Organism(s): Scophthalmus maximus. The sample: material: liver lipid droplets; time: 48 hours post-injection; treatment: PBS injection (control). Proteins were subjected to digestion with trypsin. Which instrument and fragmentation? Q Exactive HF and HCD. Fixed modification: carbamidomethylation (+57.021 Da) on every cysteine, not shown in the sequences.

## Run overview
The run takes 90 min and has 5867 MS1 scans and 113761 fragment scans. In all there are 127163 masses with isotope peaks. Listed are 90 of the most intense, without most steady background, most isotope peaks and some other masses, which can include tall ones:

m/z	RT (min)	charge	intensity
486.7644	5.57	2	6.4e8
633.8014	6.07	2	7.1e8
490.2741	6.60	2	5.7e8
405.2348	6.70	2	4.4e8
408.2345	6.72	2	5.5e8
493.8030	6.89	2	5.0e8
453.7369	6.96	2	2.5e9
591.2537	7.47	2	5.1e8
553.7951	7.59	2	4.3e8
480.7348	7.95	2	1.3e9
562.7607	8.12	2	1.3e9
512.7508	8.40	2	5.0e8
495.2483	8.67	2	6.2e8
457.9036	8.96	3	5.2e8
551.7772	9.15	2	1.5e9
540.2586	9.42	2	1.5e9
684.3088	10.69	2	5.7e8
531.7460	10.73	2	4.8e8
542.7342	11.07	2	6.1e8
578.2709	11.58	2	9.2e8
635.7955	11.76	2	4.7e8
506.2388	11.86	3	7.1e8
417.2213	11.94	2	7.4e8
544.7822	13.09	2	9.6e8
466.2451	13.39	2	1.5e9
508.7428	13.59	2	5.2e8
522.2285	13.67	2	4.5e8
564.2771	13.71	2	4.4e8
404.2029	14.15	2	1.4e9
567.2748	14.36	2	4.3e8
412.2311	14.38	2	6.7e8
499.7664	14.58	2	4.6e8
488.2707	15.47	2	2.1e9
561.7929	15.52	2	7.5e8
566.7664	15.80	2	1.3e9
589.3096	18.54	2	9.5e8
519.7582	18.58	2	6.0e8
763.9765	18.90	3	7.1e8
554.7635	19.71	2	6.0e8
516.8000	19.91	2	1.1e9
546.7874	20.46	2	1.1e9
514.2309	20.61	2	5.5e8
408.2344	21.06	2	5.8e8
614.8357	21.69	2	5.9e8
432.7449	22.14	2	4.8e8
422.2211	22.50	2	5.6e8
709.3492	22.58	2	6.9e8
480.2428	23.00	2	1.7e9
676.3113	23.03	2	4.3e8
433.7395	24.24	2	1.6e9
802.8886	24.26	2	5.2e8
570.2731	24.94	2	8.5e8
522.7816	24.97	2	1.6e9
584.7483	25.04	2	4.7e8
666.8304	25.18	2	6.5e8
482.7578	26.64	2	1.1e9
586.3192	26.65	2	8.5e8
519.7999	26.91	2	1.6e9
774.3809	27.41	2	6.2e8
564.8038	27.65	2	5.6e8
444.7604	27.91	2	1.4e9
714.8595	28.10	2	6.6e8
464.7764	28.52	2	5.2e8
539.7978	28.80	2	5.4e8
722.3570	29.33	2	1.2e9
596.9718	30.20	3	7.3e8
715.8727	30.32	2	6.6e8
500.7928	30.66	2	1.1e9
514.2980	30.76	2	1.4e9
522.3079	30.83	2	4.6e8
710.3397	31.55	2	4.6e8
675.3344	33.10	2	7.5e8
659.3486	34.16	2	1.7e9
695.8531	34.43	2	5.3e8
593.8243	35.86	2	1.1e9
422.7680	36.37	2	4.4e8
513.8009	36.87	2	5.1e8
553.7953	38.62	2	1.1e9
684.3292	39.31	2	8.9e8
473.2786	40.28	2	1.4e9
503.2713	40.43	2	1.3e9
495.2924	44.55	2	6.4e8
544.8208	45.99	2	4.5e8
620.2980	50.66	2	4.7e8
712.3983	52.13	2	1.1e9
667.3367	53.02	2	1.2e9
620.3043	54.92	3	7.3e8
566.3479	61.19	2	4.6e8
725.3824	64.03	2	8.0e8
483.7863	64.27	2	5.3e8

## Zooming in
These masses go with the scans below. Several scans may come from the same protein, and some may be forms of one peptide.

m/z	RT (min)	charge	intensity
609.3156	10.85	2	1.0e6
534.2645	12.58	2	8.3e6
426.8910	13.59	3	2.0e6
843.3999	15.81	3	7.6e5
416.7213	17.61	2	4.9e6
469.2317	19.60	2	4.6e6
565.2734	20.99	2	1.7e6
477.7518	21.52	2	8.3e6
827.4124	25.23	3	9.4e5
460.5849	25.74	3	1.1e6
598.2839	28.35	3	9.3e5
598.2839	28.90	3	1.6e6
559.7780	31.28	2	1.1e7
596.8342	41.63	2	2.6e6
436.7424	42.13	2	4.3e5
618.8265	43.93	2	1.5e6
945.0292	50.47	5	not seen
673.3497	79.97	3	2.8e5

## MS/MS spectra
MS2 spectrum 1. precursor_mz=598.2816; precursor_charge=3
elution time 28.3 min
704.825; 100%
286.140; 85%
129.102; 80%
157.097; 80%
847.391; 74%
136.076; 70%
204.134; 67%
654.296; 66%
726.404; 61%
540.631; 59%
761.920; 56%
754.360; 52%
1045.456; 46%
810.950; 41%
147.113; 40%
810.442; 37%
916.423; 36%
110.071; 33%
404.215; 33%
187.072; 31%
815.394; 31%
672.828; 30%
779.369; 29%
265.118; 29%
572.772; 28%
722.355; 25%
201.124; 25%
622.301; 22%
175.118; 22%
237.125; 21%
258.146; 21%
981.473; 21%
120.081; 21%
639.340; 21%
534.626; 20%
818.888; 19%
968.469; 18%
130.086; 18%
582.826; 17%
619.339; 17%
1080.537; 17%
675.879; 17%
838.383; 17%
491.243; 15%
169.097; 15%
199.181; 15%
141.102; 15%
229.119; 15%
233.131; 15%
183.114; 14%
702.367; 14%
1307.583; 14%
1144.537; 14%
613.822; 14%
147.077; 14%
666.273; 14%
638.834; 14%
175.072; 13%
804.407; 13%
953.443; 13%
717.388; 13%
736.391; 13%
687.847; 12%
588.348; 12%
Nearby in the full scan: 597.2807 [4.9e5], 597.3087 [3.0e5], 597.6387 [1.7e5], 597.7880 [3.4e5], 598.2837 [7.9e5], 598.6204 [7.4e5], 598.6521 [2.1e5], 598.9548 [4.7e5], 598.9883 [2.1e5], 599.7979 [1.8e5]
Labelled peaks:
* 110.071 = immonium H
* 129.102 = a2+
* 130.086 = y1-NH3+
* 136.076 = immonium Y
* 147.113 = y1+
* 157.097 = b2+
* 183.114 = int VT-H2O
* 187.072 = int GE
* 201.124 = int VT
* 204.134 = y2+
* 229.119 = int EV
* 237.125 = int TY-CO
* 258.146 = a3+
* 265.118 = int TY
* 286.140 = b3+
* 404.215 = y4+
* 572.772 = y10++
* 622.301 = y11-CH4SO++
* 654.296 = y11++
* 666.273 = y6+
* 672.828 = y12-CH4SO++
* 704.825 = y12++
* 722.355 = y13-CH4SO++
* 754.360 = y13++
* 779.369 = y7+
* 815.394 = y15-CH4SO++
* 818.888 = y14++
* 838.383 = y15-H2O++
* 847.391 = y15++
* 916.423 = y8+
* 1045.456 = y9+
* 1080.537 = y10-CH4SO+
* 1144.537 = y10+
* 1307.583 = y11+
ID: VGEVTYVEHLM[Oxidation]DAEGK - probable, 90%
Protein: Putative heterogeneous nuclear ribonucleoprotein M-like (SMAX5B_022369, A0A2U9C3E5)

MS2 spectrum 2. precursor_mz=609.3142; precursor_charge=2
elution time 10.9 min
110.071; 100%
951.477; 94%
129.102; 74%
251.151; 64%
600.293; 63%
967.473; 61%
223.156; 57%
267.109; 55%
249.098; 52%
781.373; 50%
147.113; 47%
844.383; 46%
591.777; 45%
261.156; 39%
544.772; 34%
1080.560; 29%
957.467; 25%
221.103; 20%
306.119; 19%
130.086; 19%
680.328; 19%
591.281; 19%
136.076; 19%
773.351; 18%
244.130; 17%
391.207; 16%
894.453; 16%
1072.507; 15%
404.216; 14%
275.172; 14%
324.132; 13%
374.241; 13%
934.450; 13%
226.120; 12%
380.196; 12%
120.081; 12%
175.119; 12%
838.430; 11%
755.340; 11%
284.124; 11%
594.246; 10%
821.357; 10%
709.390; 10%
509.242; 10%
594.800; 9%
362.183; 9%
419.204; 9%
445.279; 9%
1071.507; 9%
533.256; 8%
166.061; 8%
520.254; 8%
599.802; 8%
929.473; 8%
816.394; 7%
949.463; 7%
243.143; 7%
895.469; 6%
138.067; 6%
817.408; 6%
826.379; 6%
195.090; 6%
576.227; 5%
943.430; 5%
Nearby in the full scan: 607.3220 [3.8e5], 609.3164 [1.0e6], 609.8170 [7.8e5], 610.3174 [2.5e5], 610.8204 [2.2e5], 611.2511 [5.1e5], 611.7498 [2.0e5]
Labelled peaks:
* 110.071 = immonium H
* 129.102 = y1-H2O+
* 130.086 = y1-NH3+
* 136.076 = immonium Y
* 147.113 = y1+
* 223.156 = a2+
* 244.130 = y2-NH3+
* 251.151 = b2+
* 261.156 = y2+
* 362.183 = b3-H2O+
* 374.241 = y3+
* 380.196 = b3+
* 445.279 = y4+
* 509.242 = b4+
* 709.390 = y6+
* 755.340 = b6-H2O+
* 773.351 = b6+
* 816.394 = a7+
* 826.379 = b7-H2O+
* 838.430 = y7+
* 844.383 = b7+
* 929.473 = a8+
* 949.463 = y8-H2O+
* 957.467 = b8+
* 967.473 = y8+
* 1071.507 = b9+
* 1080.560 = y9+
ID: HLEETYALNK - confident, 99%
Protein: Transporter-associated with antigen processing 1 (SMAX5B_018117, A0A2U9CGC6)
Probably co-isolated: EHGITFEEGAK [z=2] - b2+ 267.109, y3+ 275.172, b3+ 324.132, y4+ 404.216, y5+ 533.256, y6+ 680.328, y7+ 781.373, y8+ 894.453, y9+ 951.477

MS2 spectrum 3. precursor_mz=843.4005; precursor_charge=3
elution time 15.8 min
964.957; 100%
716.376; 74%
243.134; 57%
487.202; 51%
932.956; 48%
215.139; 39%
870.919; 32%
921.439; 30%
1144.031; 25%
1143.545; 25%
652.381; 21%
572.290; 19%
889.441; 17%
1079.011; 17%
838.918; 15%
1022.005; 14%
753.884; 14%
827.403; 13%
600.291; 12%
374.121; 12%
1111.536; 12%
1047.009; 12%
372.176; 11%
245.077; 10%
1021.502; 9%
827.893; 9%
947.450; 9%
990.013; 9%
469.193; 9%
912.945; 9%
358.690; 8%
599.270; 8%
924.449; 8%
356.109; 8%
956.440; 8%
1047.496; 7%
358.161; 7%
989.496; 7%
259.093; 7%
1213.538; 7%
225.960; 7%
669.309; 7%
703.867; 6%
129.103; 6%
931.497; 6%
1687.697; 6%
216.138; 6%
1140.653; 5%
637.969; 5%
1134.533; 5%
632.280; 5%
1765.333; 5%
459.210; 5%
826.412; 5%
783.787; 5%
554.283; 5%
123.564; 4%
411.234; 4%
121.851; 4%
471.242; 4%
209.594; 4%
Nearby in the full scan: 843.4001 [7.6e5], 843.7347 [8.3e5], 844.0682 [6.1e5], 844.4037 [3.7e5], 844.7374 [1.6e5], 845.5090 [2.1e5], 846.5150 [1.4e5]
Labelled peaks:
* 215.139 = a2+
* 243.134 = b2+
* 245.077 = int ED
* 259.093 = int EE
* 356.109 = int EED-H2O
* 358.161 = int EDI
* 358.690 = y6++
* 372.176 = b3+
* 374.121 = int EED
* 459.210 = a4+
* 469.193 = b4-H2O+
* 487.202 = b4+
* 572.290 = a5+
* 600.291 = b5+
* 652.381 = y6-CH4SO+
* 669.309 = b6-H2O+
* 716.376 = y6+
* 753.884 = y14++
* 827.403 = y15++
* 838.918 = y16-CH4SO++
* 870.919 = y16++
* 889.441 = y17-CH4SO++
* 921.439 = y17++
* 931.497 = y8+
* 932.956 = y18-CH4SO++
* 956.440 = y18-NH3++
* 964.957 = y18++
* 989.496 = y19-CH4SO++
* 1021.502 = y19++
* 1022.005 = y19++ 13C
* 1047.009 = y20-CH4SO++
* 1079.011 = y20++
* 1111.536 = y21-CH4SO++
* 1134.533 = y21-H2O++
* 1143.545 = y21++
ID: LEEDISTSM[Oxidation]TNSTATSKPPVTM[Oxidation]R - probable, 90%
Protein: K Homology domain-containing protein (F2P81_011082, A0A6A4SV56)

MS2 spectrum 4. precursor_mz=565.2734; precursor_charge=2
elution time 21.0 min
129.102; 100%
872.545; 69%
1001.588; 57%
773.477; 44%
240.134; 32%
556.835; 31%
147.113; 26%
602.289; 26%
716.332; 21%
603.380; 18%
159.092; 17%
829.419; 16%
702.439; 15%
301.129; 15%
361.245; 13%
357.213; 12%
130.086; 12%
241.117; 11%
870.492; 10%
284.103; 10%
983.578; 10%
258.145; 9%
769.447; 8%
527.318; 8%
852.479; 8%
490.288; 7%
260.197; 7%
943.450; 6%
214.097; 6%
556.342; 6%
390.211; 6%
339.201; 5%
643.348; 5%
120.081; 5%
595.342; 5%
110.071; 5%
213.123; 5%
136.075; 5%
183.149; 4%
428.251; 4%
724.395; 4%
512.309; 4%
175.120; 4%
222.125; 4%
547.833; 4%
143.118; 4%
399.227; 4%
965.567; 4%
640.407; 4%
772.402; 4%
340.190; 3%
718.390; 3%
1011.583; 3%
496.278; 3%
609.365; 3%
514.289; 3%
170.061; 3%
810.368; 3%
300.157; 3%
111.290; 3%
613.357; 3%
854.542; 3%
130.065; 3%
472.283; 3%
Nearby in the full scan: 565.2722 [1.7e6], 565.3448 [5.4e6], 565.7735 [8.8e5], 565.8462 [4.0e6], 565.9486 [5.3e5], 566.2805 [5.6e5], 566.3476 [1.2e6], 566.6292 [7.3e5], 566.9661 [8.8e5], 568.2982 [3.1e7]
Labelled peaks:
* 159.092 = immonium W
* 175.120 = y1+
* 284.103 = b2-NH3+
* 301.129 = b2+
* 390.211 = y4+
* 602.289 = y6+
* 716.332 = y7+
* 829.419 = y8+
* 943.450 = y9+
ID: WNINPDTGGR - confident, 99%
Protein: Putative coiled-coil domain-containing protein 127 (SMAX5B_011826, A0A2U9AZC5)
Probably co-isolated: KEVAVLETIK [z=2] - y1+ 147.113, b2+ 258.145, y2+ 260.197, b3+ 357.213, y3+ 361.245, b4+ 428.251, y4+ 490.288, b5+ 527.318, b6+ 640.407, y6+ 702.439, b7+ 769.447, y7+ 773.477, b8+ 870.492, y8+ 872.545, b9+ 983.578, y9+ 1001.588

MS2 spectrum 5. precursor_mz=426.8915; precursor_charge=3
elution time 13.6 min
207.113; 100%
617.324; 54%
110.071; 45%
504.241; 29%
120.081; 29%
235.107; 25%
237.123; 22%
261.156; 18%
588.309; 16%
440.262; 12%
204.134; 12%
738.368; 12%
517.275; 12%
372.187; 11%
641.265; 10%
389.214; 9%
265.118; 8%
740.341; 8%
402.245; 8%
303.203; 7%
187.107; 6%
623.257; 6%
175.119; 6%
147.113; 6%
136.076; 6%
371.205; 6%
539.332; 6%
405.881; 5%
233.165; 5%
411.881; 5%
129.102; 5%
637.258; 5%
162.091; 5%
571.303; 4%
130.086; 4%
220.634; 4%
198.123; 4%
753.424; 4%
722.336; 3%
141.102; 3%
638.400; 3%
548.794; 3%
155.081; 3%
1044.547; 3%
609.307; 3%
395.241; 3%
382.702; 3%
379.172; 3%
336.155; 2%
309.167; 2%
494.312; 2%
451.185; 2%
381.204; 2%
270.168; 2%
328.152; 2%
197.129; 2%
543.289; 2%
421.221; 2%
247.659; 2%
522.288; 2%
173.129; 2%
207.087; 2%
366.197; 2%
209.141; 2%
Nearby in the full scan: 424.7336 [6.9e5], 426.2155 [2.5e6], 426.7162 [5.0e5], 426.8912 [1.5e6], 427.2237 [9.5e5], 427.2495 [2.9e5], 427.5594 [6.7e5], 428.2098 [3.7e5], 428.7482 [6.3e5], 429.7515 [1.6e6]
Labelled peaks: no ion series assigned
ID: no peptide assigned

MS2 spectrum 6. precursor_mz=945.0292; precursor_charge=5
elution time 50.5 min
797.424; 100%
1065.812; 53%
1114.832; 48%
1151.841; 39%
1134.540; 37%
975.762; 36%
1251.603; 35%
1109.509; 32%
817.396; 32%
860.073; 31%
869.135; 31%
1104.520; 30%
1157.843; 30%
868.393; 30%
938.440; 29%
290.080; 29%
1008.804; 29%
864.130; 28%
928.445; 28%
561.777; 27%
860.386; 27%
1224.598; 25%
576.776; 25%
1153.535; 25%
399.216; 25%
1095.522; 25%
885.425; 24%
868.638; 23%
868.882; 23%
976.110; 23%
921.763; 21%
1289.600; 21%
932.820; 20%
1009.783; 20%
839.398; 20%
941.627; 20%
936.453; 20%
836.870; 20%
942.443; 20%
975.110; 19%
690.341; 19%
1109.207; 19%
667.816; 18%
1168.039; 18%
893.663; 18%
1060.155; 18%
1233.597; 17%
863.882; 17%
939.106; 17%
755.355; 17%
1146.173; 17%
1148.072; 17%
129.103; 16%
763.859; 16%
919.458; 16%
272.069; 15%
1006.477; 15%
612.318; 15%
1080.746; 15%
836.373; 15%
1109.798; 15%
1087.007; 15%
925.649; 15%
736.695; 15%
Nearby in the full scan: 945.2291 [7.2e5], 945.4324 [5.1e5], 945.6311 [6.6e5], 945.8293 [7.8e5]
Labelled peaks: no ion series assigned
ID: not identified

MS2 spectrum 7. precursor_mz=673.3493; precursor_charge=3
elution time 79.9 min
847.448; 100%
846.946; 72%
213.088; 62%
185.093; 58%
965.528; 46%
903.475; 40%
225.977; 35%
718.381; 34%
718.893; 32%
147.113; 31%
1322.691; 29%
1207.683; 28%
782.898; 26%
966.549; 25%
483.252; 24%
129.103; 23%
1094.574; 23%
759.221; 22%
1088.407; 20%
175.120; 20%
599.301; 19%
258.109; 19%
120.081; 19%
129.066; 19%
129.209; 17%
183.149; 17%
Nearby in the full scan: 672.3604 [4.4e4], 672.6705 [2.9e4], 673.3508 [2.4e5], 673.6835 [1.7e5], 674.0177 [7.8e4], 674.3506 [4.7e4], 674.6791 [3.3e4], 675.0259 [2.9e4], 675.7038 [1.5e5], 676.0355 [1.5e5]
Labelled peaks:
* 120.081 = immonium F
* 129.066 = int GA
* 129.103 = y1-H2O+
* 147.113 = y1+
* 185.093 = a2+
* 213.088 = b2+
* 258.109 = int GAE
* 718.381 = y12++
* 782.898 = y13++
* 846.946 = y15++
* 847.448 = y15++ 13C
* 903.475 = y16++
* 965.528 = y8+
* 1094.574 = y9+
* 1322.691 = y11+
ID: DPIGAELDLESDLKDIFK - probable, 90%
Protein: Putative coiled-coil domain-containing protein 127 (SMAX5B_011826, A0A2U9AZC5)

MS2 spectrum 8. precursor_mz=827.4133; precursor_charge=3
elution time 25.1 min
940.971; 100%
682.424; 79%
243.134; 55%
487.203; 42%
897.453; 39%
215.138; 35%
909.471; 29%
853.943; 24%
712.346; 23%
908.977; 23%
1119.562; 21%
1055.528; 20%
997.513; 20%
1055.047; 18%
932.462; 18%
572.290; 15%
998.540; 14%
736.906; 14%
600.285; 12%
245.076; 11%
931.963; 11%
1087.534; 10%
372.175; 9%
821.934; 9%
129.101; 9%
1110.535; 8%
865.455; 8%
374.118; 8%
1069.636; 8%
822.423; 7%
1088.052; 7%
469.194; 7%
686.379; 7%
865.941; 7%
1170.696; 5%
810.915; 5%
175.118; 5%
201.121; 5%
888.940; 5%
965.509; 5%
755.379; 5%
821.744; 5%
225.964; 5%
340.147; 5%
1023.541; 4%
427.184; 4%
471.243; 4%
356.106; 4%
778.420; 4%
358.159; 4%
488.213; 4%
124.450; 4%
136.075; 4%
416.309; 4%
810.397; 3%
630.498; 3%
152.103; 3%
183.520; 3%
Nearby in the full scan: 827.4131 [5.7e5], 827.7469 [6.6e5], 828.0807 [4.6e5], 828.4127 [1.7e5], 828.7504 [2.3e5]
Labelled peaks:
* 175.118 = y1+
* 201.121 = int IS
* 215.138 = a2+
* 243.134 = b2+
* 245.076 = int ED
* 340.147 = int EDI-H2O
* 356.106 = int EED-H2O
* 358.159 = int EDI
* 372.175 = b3+
* 374.118 = int EED
* 469.194 = b4-H2O+
* 487.203 = b4+
* 572.290 = a5+
* 600.285 = b5+
* 682.424 = y6+
* 686.379 = y13++
* 736.906 = y14++
* 821.744 = precursor-NH3+++
* 853.943 = y16++
* 865.455 = y17-CH4SO++
* 888.940 = y17-NH3++
* 897.453 = y17++
* 908.977 = y18-CH4SO++
* 909.471 = y18-CH4SO++ 13C
* 931.963 = y18-H2O++
* 932.462 = y18-NH3++
* 940.971 = y18++
* 965.509 = y19-CH4SO++
* 997.513 = y19++
* 1069.636 = y10+
* 1110.535 = y21-H2O++
* 1119.562 = y21++
* 1170.696 = y11+
ID: LEEDISSSM[Oxidation]TNSTATSKPPVTLR - confident, 99%
Protein: a variant or close relative of K Homology domain-containing protein (F2P81_011082, A0A6A4SV56)

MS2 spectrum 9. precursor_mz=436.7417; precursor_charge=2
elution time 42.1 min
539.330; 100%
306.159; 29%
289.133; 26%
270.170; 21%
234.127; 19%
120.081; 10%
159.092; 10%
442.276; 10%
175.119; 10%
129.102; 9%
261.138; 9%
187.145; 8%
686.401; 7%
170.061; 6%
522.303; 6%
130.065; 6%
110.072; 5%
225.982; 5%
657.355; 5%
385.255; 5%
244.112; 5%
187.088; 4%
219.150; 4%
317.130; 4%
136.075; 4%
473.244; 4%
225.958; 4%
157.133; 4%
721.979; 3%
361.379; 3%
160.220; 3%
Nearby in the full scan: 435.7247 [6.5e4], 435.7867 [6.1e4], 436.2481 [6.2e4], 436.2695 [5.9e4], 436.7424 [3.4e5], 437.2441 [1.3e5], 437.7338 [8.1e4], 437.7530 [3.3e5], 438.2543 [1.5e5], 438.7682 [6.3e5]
Labelled peaks:
* 120.081 = immonium F
* 159.092 = immonium W
* 175.119 = y1+
* 270.170 = y5++
* 306.159 = a2+
* 385.255 = y3+
* 442.276 = y4+
* 522.303 = y5-NH3+
* 539.330 = y5+
* 686.401 = y6+
ID: WFPGPLR - confident, 99%
Protein: Uncharacterized protein (F2P81_007418, A0A6A4TCH1)

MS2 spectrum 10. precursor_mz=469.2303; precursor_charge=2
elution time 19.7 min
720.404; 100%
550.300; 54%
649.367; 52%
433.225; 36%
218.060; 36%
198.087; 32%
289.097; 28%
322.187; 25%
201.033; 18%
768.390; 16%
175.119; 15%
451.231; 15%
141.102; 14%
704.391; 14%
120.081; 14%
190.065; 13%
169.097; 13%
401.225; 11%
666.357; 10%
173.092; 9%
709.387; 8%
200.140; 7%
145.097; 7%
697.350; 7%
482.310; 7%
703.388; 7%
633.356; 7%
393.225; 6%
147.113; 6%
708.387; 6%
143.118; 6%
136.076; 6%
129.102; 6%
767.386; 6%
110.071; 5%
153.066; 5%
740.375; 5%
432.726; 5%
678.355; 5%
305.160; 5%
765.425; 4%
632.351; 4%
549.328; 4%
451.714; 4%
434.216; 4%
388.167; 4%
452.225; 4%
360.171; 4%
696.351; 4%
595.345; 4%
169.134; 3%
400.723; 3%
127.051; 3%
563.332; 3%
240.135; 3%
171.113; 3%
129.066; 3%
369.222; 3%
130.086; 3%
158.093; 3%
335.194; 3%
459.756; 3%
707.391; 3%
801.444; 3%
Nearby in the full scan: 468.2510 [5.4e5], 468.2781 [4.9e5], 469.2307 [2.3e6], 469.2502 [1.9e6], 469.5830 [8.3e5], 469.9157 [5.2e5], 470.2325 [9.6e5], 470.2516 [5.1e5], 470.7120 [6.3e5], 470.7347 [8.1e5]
Labelled peaks:
* 120.081 = immonium F
* 143.118 = int AV-CO
* 158.093 = y1-NH3+
* 171.113 = int AV
* 175.119 = y1+
* 190.065 = a2+
* 218.060 = b2+
* 289.097 = b3+
* 305.160 = y2-NH3+
* 322.187 = y2+
* 360.171 = a4+
* 388.167 = b4+
* 451.231 = y3+
* 550.300 = y4+
* 649.367 = y5+
* 720.404 = y6+
ID: GCAVVEFR - confident, 99%
Protein: Putative heterogeneous nuclear ribonucleoprotein M-like (SMAX5B_022369, A0A2U9C3E5)

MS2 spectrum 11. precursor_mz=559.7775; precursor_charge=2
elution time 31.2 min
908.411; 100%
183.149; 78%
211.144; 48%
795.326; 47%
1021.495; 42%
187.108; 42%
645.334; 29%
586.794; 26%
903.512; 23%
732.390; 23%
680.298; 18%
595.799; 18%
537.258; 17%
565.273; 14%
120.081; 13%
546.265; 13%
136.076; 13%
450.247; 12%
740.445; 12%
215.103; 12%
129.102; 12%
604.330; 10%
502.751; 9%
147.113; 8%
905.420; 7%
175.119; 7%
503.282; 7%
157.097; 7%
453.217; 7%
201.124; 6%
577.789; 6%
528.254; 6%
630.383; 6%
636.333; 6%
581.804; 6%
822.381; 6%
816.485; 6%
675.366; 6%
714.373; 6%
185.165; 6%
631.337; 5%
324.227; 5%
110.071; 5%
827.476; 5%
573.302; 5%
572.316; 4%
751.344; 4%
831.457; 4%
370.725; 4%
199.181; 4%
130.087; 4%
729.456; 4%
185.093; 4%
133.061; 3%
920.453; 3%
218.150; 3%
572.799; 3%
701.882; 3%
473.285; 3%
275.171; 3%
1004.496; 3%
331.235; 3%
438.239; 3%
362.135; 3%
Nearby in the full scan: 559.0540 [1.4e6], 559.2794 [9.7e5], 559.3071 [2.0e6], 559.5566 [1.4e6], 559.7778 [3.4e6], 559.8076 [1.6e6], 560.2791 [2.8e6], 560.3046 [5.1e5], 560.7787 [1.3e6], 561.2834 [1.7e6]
Labelled peaks: no ion series assigned
ID: unidentified
Part of the spectrum fits: EEAQRPGHVSVVIVGATGDLAK [z=4] - y1+ 147.113, y2+ 218.150, y3+ 331.235, y5+ 503.282, y6+ 604.330, y7+ 675.366, y8+ 732.390, y9+ 831.457, b8+ 905.420, b9+ 1004.496

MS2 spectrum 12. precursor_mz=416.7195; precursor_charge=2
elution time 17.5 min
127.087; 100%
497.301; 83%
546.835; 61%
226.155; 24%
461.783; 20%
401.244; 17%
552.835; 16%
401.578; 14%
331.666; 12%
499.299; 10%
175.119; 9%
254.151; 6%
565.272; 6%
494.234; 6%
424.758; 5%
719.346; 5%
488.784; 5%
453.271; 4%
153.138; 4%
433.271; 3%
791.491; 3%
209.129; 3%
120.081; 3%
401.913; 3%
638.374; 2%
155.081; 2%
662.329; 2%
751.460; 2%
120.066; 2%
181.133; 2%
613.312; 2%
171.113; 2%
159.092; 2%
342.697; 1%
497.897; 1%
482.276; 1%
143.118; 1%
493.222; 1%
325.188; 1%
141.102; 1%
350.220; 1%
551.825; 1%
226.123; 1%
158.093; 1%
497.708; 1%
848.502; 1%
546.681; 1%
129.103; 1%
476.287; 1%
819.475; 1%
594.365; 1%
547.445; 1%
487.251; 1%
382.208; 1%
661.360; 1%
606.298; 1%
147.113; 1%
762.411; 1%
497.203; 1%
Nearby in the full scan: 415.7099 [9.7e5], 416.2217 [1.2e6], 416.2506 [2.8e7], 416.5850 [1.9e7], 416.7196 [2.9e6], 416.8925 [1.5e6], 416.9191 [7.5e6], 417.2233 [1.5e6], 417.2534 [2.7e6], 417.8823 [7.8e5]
Labelled peaks:
* 120.081 = immonium F
* 143.118 = a2+
* 158.093 = y1-NH3+
* 171.113 = b2+
* 175.119 = y1+
* 331.666 = y6++
* 494.234 = y4+
* 565.272 = y5+
* 662.329 = y6+
* 719.346 = y7+
ID: LGPAGFDR - probable, 90%
Protein: Putative heterogeneous nuclear ribonucleoprotein M-like (SMAX5B_022369, A0A2U9C3E5)

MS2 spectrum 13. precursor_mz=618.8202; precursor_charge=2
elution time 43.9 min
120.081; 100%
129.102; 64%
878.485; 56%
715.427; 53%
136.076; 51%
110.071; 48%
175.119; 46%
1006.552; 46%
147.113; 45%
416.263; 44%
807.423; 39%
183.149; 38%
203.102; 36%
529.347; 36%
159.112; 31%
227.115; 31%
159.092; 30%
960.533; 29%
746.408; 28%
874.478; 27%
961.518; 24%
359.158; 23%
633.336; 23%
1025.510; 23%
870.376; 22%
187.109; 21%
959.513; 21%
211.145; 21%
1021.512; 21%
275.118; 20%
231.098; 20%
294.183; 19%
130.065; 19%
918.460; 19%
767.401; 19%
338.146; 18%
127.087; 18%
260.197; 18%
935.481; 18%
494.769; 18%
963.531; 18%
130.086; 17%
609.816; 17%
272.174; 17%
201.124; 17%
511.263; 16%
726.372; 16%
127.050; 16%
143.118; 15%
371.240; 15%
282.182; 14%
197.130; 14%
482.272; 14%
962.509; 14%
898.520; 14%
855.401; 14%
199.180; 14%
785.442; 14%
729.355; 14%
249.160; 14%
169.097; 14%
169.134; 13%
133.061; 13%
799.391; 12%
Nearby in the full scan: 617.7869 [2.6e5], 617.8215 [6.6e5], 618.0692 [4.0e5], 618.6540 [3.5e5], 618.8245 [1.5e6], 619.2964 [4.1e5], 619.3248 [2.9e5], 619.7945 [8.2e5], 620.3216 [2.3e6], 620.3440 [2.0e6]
Labelled peaks:
* 136.076 = immonium Y
* 159.092 = immonium W
* 175.119 = y1+
* 203.102 = a2+
* 231.098 = b2+
* 359.158 = b3+
* 416.263 = y4+
* 529.347 = y5+
* 609.816 = precursor-H2O++
* 715.427 = y6+
* 878.485 = y7+
* 1006.552 = y8+
ID: TEQYWIGLAR - confident, 99%
Protein: Uncharacterized protein (F2P81_007418, A0A6A4TCH1)

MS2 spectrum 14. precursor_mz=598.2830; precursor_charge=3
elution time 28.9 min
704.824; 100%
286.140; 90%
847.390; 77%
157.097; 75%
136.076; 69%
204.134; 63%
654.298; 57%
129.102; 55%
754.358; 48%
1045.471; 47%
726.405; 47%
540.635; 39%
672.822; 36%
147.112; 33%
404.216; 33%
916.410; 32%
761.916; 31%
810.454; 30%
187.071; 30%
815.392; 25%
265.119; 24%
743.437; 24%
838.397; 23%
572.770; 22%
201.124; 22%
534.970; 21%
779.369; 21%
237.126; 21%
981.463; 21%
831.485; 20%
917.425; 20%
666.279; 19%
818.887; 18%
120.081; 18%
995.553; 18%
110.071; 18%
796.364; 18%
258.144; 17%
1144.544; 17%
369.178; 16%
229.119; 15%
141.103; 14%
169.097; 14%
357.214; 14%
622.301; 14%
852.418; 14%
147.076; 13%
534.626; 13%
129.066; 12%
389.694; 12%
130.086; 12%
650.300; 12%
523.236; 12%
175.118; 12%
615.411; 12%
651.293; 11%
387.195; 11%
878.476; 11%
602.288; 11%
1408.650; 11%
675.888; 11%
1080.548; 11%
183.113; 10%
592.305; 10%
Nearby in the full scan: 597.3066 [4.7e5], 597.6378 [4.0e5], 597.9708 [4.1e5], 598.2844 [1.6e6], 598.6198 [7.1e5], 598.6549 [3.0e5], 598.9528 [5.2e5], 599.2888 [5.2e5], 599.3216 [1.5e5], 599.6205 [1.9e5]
The same precursor as scan 1. Recurring here: scan 1's y9+, y10+, y10++, y11++, y12++, y13++, y14++ and y15++.
Labelled peaks:
* 110.071 = immonium H
* 129.102 = a2+
* 130.086 = y1-NH3+
* 136.076 = immonium Y
* 147.112 = y1+
* 157.097 = b2+
* 183.113 = int VT-H2O
* 187.071 = int GE
* 201.124 = int VT
* 204.134 = y2+
* 229.119 = int EV
* 258.144 = a3+
* 265.119 = int TY
* 286.140 = b3+
* 387.195 = y4-NH3+
* 404.216 = y4+
* 523.236 = y9++
* 572.770 = y10++
* 622.301 = y11-CH4SO++
* 654.298 = y11++
* 666.279 = y6+
* 672.822 = y12-CH4SO++
* 704.824 = y12++
* 754.358 = y13++
* 779.369 = y7+
* 815.392 = y15-CH4SO++
* 818.887 = y14++
* 838.397 = y15-H2O++
* 847.390 = y15++
* 852.418 = y8-CH4SO+
* 916.410 = y8+
* 981.463 = y9-CH4SO+
* 1045.471 = y9+
* 1144.544 = y10+
* 1408.650 = y12+
ID: VGEVTYVEHLM[Oxidation]DAEGK - confident, 99%
Protein: Putative heterogeneous nuclear ribonucleoprotein M-like (SMAX5B_022369, A0A2U9C3E5)

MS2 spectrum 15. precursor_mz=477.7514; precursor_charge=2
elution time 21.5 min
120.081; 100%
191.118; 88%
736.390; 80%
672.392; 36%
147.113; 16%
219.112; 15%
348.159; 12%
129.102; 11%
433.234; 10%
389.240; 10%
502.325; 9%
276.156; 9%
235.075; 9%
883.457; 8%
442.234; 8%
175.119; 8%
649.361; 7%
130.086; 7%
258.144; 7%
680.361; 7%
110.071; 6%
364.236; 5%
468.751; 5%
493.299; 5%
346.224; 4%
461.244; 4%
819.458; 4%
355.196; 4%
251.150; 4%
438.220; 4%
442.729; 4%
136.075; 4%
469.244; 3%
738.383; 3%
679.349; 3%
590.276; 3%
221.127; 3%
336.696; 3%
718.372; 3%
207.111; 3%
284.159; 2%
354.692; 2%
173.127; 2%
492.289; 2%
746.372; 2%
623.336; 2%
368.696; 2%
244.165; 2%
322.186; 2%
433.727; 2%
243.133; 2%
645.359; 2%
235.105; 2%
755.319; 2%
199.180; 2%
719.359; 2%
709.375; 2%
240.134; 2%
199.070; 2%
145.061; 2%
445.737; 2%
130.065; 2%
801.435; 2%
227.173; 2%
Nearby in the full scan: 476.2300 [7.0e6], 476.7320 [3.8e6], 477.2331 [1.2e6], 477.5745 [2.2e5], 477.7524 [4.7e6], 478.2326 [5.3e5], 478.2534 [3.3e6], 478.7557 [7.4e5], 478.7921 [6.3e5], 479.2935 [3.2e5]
Labelled peaks:
* 120.081 = immonium F
* 129.102 = y1-H2O+
* 130.086 = y1-NH3+
* 147.113 = y1+
* 191.118 = a2+
* 219.112 = b2+
* 235.075 = int SM[Oxidation]
* 243.133 = int IE
* 258.144 = y2-H2O+
* 276.156 = y2+
* 348.159 = int SM[Oxidation]I
* 368.696 = y6++
* 389.240 = y3+
* 442.234 = y7++
* 461.244 = int SM[Oxidation]II
* 468.751 = precursor-H2O++
* 502.325 = y4+
* 649.361 = y5+
* 672.392 = y6-CH4SO+
* 679.349 = b6+
* 719.359 = y6-NH3+
* 736.390 = y6+
* 819.458 = y7-CH4SO+
* 883.457 = y7+
ID: AFSM[Oxidation]IIEK - confident, 99%
Protein: K Homology domain-containing protein (F2P81_011082, A0A6A4SV56)

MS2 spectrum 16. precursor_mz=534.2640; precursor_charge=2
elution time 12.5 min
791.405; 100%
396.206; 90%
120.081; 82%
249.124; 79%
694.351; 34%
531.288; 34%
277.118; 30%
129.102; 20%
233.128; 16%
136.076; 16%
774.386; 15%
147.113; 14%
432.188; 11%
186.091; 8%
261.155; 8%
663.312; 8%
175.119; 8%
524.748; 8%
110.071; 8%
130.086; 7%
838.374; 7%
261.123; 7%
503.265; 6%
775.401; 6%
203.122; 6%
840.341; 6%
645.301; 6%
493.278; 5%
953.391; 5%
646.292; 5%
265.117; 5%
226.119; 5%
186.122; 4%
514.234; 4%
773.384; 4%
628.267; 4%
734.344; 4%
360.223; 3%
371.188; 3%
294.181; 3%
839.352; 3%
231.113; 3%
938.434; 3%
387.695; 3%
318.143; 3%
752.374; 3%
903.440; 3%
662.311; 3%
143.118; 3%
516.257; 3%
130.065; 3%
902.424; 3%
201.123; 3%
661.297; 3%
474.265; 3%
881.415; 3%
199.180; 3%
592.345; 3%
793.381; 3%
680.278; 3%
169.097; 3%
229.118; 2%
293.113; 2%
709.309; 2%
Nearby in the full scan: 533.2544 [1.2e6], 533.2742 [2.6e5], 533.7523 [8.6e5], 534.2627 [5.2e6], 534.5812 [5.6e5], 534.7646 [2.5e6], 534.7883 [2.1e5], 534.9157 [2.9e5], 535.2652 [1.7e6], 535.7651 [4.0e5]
Labelled peaks:
* 120.081 = immonium F
* 129.102 = y1-H2O+
* 130.086 = y1-NH3+
* 136.076 = immonium Y
* 147.113 = y1+
* 233.128 = int PY-CO
* 249.124 = a2+
* 261.123 = int PY
* 261.155 = y2+
* 277.118 = b2+
* 318.143 = int PYG
* 360.223 = y3+
* 387.695 = y7-NH3++
* 396.206 = y7++
* 432.188 = int PYGN
* 474.265 = y4+
* 531.288 = y5+
* 645.301 = int PYGNVN
* 694.351 = y6+
* 774.386 = y7-NH3+
* 791.405 = y7+
ID: FEPYGNVNK - confident, 99%
Protein: Putative heterogeneous nuclear ribonucleoprotein M-like (SMAX5B_022369, A0A2U9C3E5)

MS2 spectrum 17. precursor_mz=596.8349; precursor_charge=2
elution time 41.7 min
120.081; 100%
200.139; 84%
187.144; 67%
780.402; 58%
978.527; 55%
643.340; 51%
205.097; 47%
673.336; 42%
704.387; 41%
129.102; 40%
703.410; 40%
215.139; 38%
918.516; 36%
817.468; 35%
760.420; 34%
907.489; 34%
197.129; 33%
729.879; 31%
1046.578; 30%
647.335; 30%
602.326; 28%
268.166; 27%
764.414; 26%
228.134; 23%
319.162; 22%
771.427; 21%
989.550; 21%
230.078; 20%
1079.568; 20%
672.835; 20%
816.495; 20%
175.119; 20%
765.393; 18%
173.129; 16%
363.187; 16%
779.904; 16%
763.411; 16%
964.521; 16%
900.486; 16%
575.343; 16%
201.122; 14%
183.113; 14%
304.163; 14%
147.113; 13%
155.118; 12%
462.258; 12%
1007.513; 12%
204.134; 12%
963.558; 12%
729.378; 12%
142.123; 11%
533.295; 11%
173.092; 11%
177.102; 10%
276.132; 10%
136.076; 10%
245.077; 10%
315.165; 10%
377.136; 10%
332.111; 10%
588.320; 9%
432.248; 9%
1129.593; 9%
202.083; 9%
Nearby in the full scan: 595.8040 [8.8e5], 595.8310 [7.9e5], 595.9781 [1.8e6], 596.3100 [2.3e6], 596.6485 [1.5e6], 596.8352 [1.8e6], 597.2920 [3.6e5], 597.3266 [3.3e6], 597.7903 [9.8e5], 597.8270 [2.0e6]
Labelled peaks:
* 120.081 = immonium F
* 129.102 = y1-H2O+
* 147.113 = y1+
* 187.144 = a2+
* 197.129 = b2-H2O+
* 204.134 = y2+
* 215.139 = b2+
* 268.166 = b3-H2O+
* 315.165 = y6-H2O++
* 319.162 = y3+
* 432.248 = y4+
* 533.295 = y5+
* 588.320 = precursor-NH3++
* 643.340 = b6-NH3+
* 647.335 = y6+
* 760.420 = y7+
* 907.489 = y8+
* 978.527 = y9+
* 1079.568 = y10+
ID: LTAFINTLN[Deamidated]GK - confident, 99%
Protein: 26S proteasome non-ATPase regulatory subunit 4 (SMAX5B_012168, A0A2U9AY54)

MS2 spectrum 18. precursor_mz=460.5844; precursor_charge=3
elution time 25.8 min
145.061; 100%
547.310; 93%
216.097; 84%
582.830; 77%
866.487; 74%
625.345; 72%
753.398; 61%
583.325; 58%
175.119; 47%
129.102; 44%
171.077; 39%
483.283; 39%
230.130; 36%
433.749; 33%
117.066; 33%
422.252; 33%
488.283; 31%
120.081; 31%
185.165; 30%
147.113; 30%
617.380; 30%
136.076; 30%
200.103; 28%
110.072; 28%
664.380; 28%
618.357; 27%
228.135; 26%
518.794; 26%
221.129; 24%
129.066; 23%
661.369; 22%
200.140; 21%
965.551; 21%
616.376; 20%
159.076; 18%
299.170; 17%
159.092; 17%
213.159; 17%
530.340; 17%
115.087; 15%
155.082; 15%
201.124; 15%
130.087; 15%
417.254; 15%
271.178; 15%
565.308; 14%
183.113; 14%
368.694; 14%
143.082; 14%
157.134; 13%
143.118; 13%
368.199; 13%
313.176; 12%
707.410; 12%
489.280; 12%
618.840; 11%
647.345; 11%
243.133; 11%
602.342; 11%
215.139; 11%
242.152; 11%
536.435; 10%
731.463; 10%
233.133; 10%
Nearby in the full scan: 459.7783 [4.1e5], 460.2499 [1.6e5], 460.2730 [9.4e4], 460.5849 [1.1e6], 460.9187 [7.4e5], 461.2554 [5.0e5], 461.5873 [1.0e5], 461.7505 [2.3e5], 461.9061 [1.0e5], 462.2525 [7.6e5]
Labelled peaks:
* 110.072 = immonium H
* 115.087 = int AA-CO
* 117.066 = a2+
* 129.066 = int GA
* 143.082 = int AA
* 145.061 = b2+
* 175.119 = y1+
* 185.165 = int VL-CO
* 200.103 = int GAA
* 213.159 = int VL
* 215.139 = int LE-CO
* 216.097 = b3+
* 228.135 = int GAV
* 242.152 = int LQ
* 243.133 = int LE
* 299.170 = int AGAV
* 313.176 = y5++
* 368.199 = y6-H2O++
* 368.694 = y6-NH3++
* 417.254 = y3+
* 433.749 = y7++
* 483.283 = y8++
* 488.283 = y4+
* 518.794 = y9++
* 547.310 = y10++
* 582.830 = y11++
* 618.357 = y12++
* 625.345 = y5+
* 753.398 = y6+
* 866.487 = y7+
* 965.551 = y8+
ID: SGAAGAVLQHALER - confident, 99%
Protein: Putative coiled-coil domain-containing protein 127 (SMAX5B_011826, A0A2U9AZC5)

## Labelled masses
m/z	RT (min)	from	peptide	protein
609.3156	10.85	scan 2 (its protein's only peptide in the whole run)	HLEETYALNK	Transporter-associated with antigen processing 1 (A0A2U9CGC6) (rests on one peptide)
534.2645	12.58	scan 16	FEPYGNVNK	Putative heterogeneous nuclear ribonucleoprotein M-like (A0A2U9C3E5)
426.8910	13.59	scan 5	unknown	-
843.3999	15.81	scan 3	LEEDISTSM[Oxidation]TNSTATSKPPVTM[Oxidation]R	K Homology domain-containing protein (A0A6A4SV56)
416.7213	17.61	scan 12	LGPAGFDR	Putative heterogeneous nuclear ribonucleoprotein M-like (A0A2U9C3E5)
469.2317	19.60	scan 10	GCAVVEFR	Putative heterogeneous nuclear ribonucleoprotein M-like (A0A2U9C3E5)
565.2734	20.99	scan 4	WNINPDTGGR	Putative coiled-coil domain-containing protein 127 (A0A2U9AZC5)
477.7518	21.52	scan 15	AFSM[Oxidation]IIEK	K Homology domain-containing protein (A0A6A4SV56)
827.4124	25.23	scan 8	LEEDISSSM[Oxidation]TNSTATSKPPVTLR	a variant or close relative of K Homology domain-containing protein (A0A6A4SV56)
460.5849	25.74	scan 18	SGAAGAVLQHALER	Putative coiled-coil domain-containing protein 127 (A0A2U9AZC5)
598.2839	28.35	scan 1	VGEVTYVEHLM[Oxidation]DAEGK	Putative heterogeneous nuclear ribonucleoprotein M-like (A0A2U9C3E5)
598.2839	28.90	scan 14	VGEVTYVEHLM[Oxidation]DAEGK	Putative heterogeneous nuclear ribonucleoprotein M-like (A0A2U9C3E5)
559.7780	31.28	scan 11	unknown	-
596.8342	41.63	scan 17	LTAFINTLN[Deamidated]GK	26S proteasome non-ATPase regulatory subunit 4 (A0A2U9AY54)
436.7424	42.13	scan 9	WFPGPLR	Uncharacterized protein (A0A6A4TCH1)
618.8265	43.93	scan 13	TEQYWIGLAR	Uncharacterized protein (A0A6A4TCH1)
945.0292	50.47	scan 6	unknown	-
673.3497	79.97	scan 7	DPIGAELDLESDLKDIFK	Putative coiled-coil domain-containing protein 127 (A0A2U9AZC5)

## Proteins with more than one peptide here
- Scans 1, 10, 12, 14 and 16: 4 peptides of Putative heterogeneous nuclear ribonucleoprotein M-like (SMAX5B_022369, A0A2U9C3E5). These scans cover residues 42-50, 76-91, 94-101 and 491-498 of its 687 residues.
- Scans 3, 8 and 15: 3 peptides of K Homology domain-containing protein (F2P81_011082, A0A6A4SV56) or of its close relatives.
- Scans 4, 7 and 18: 3 peptides of Putative coiled-coil domain-containing protein 127 (SMAX5B_011826, A0A2U9AZC5). These scans cover residues 10-19, 141-154 and 204-221 of its 274 residues.
- Scans 9 and 13: 2 peptides of Uncharacterized protein (F2P81_007418, A0A6A4TCH1). These scans cover residues 344-350 and 562-571 of its 1456 residues.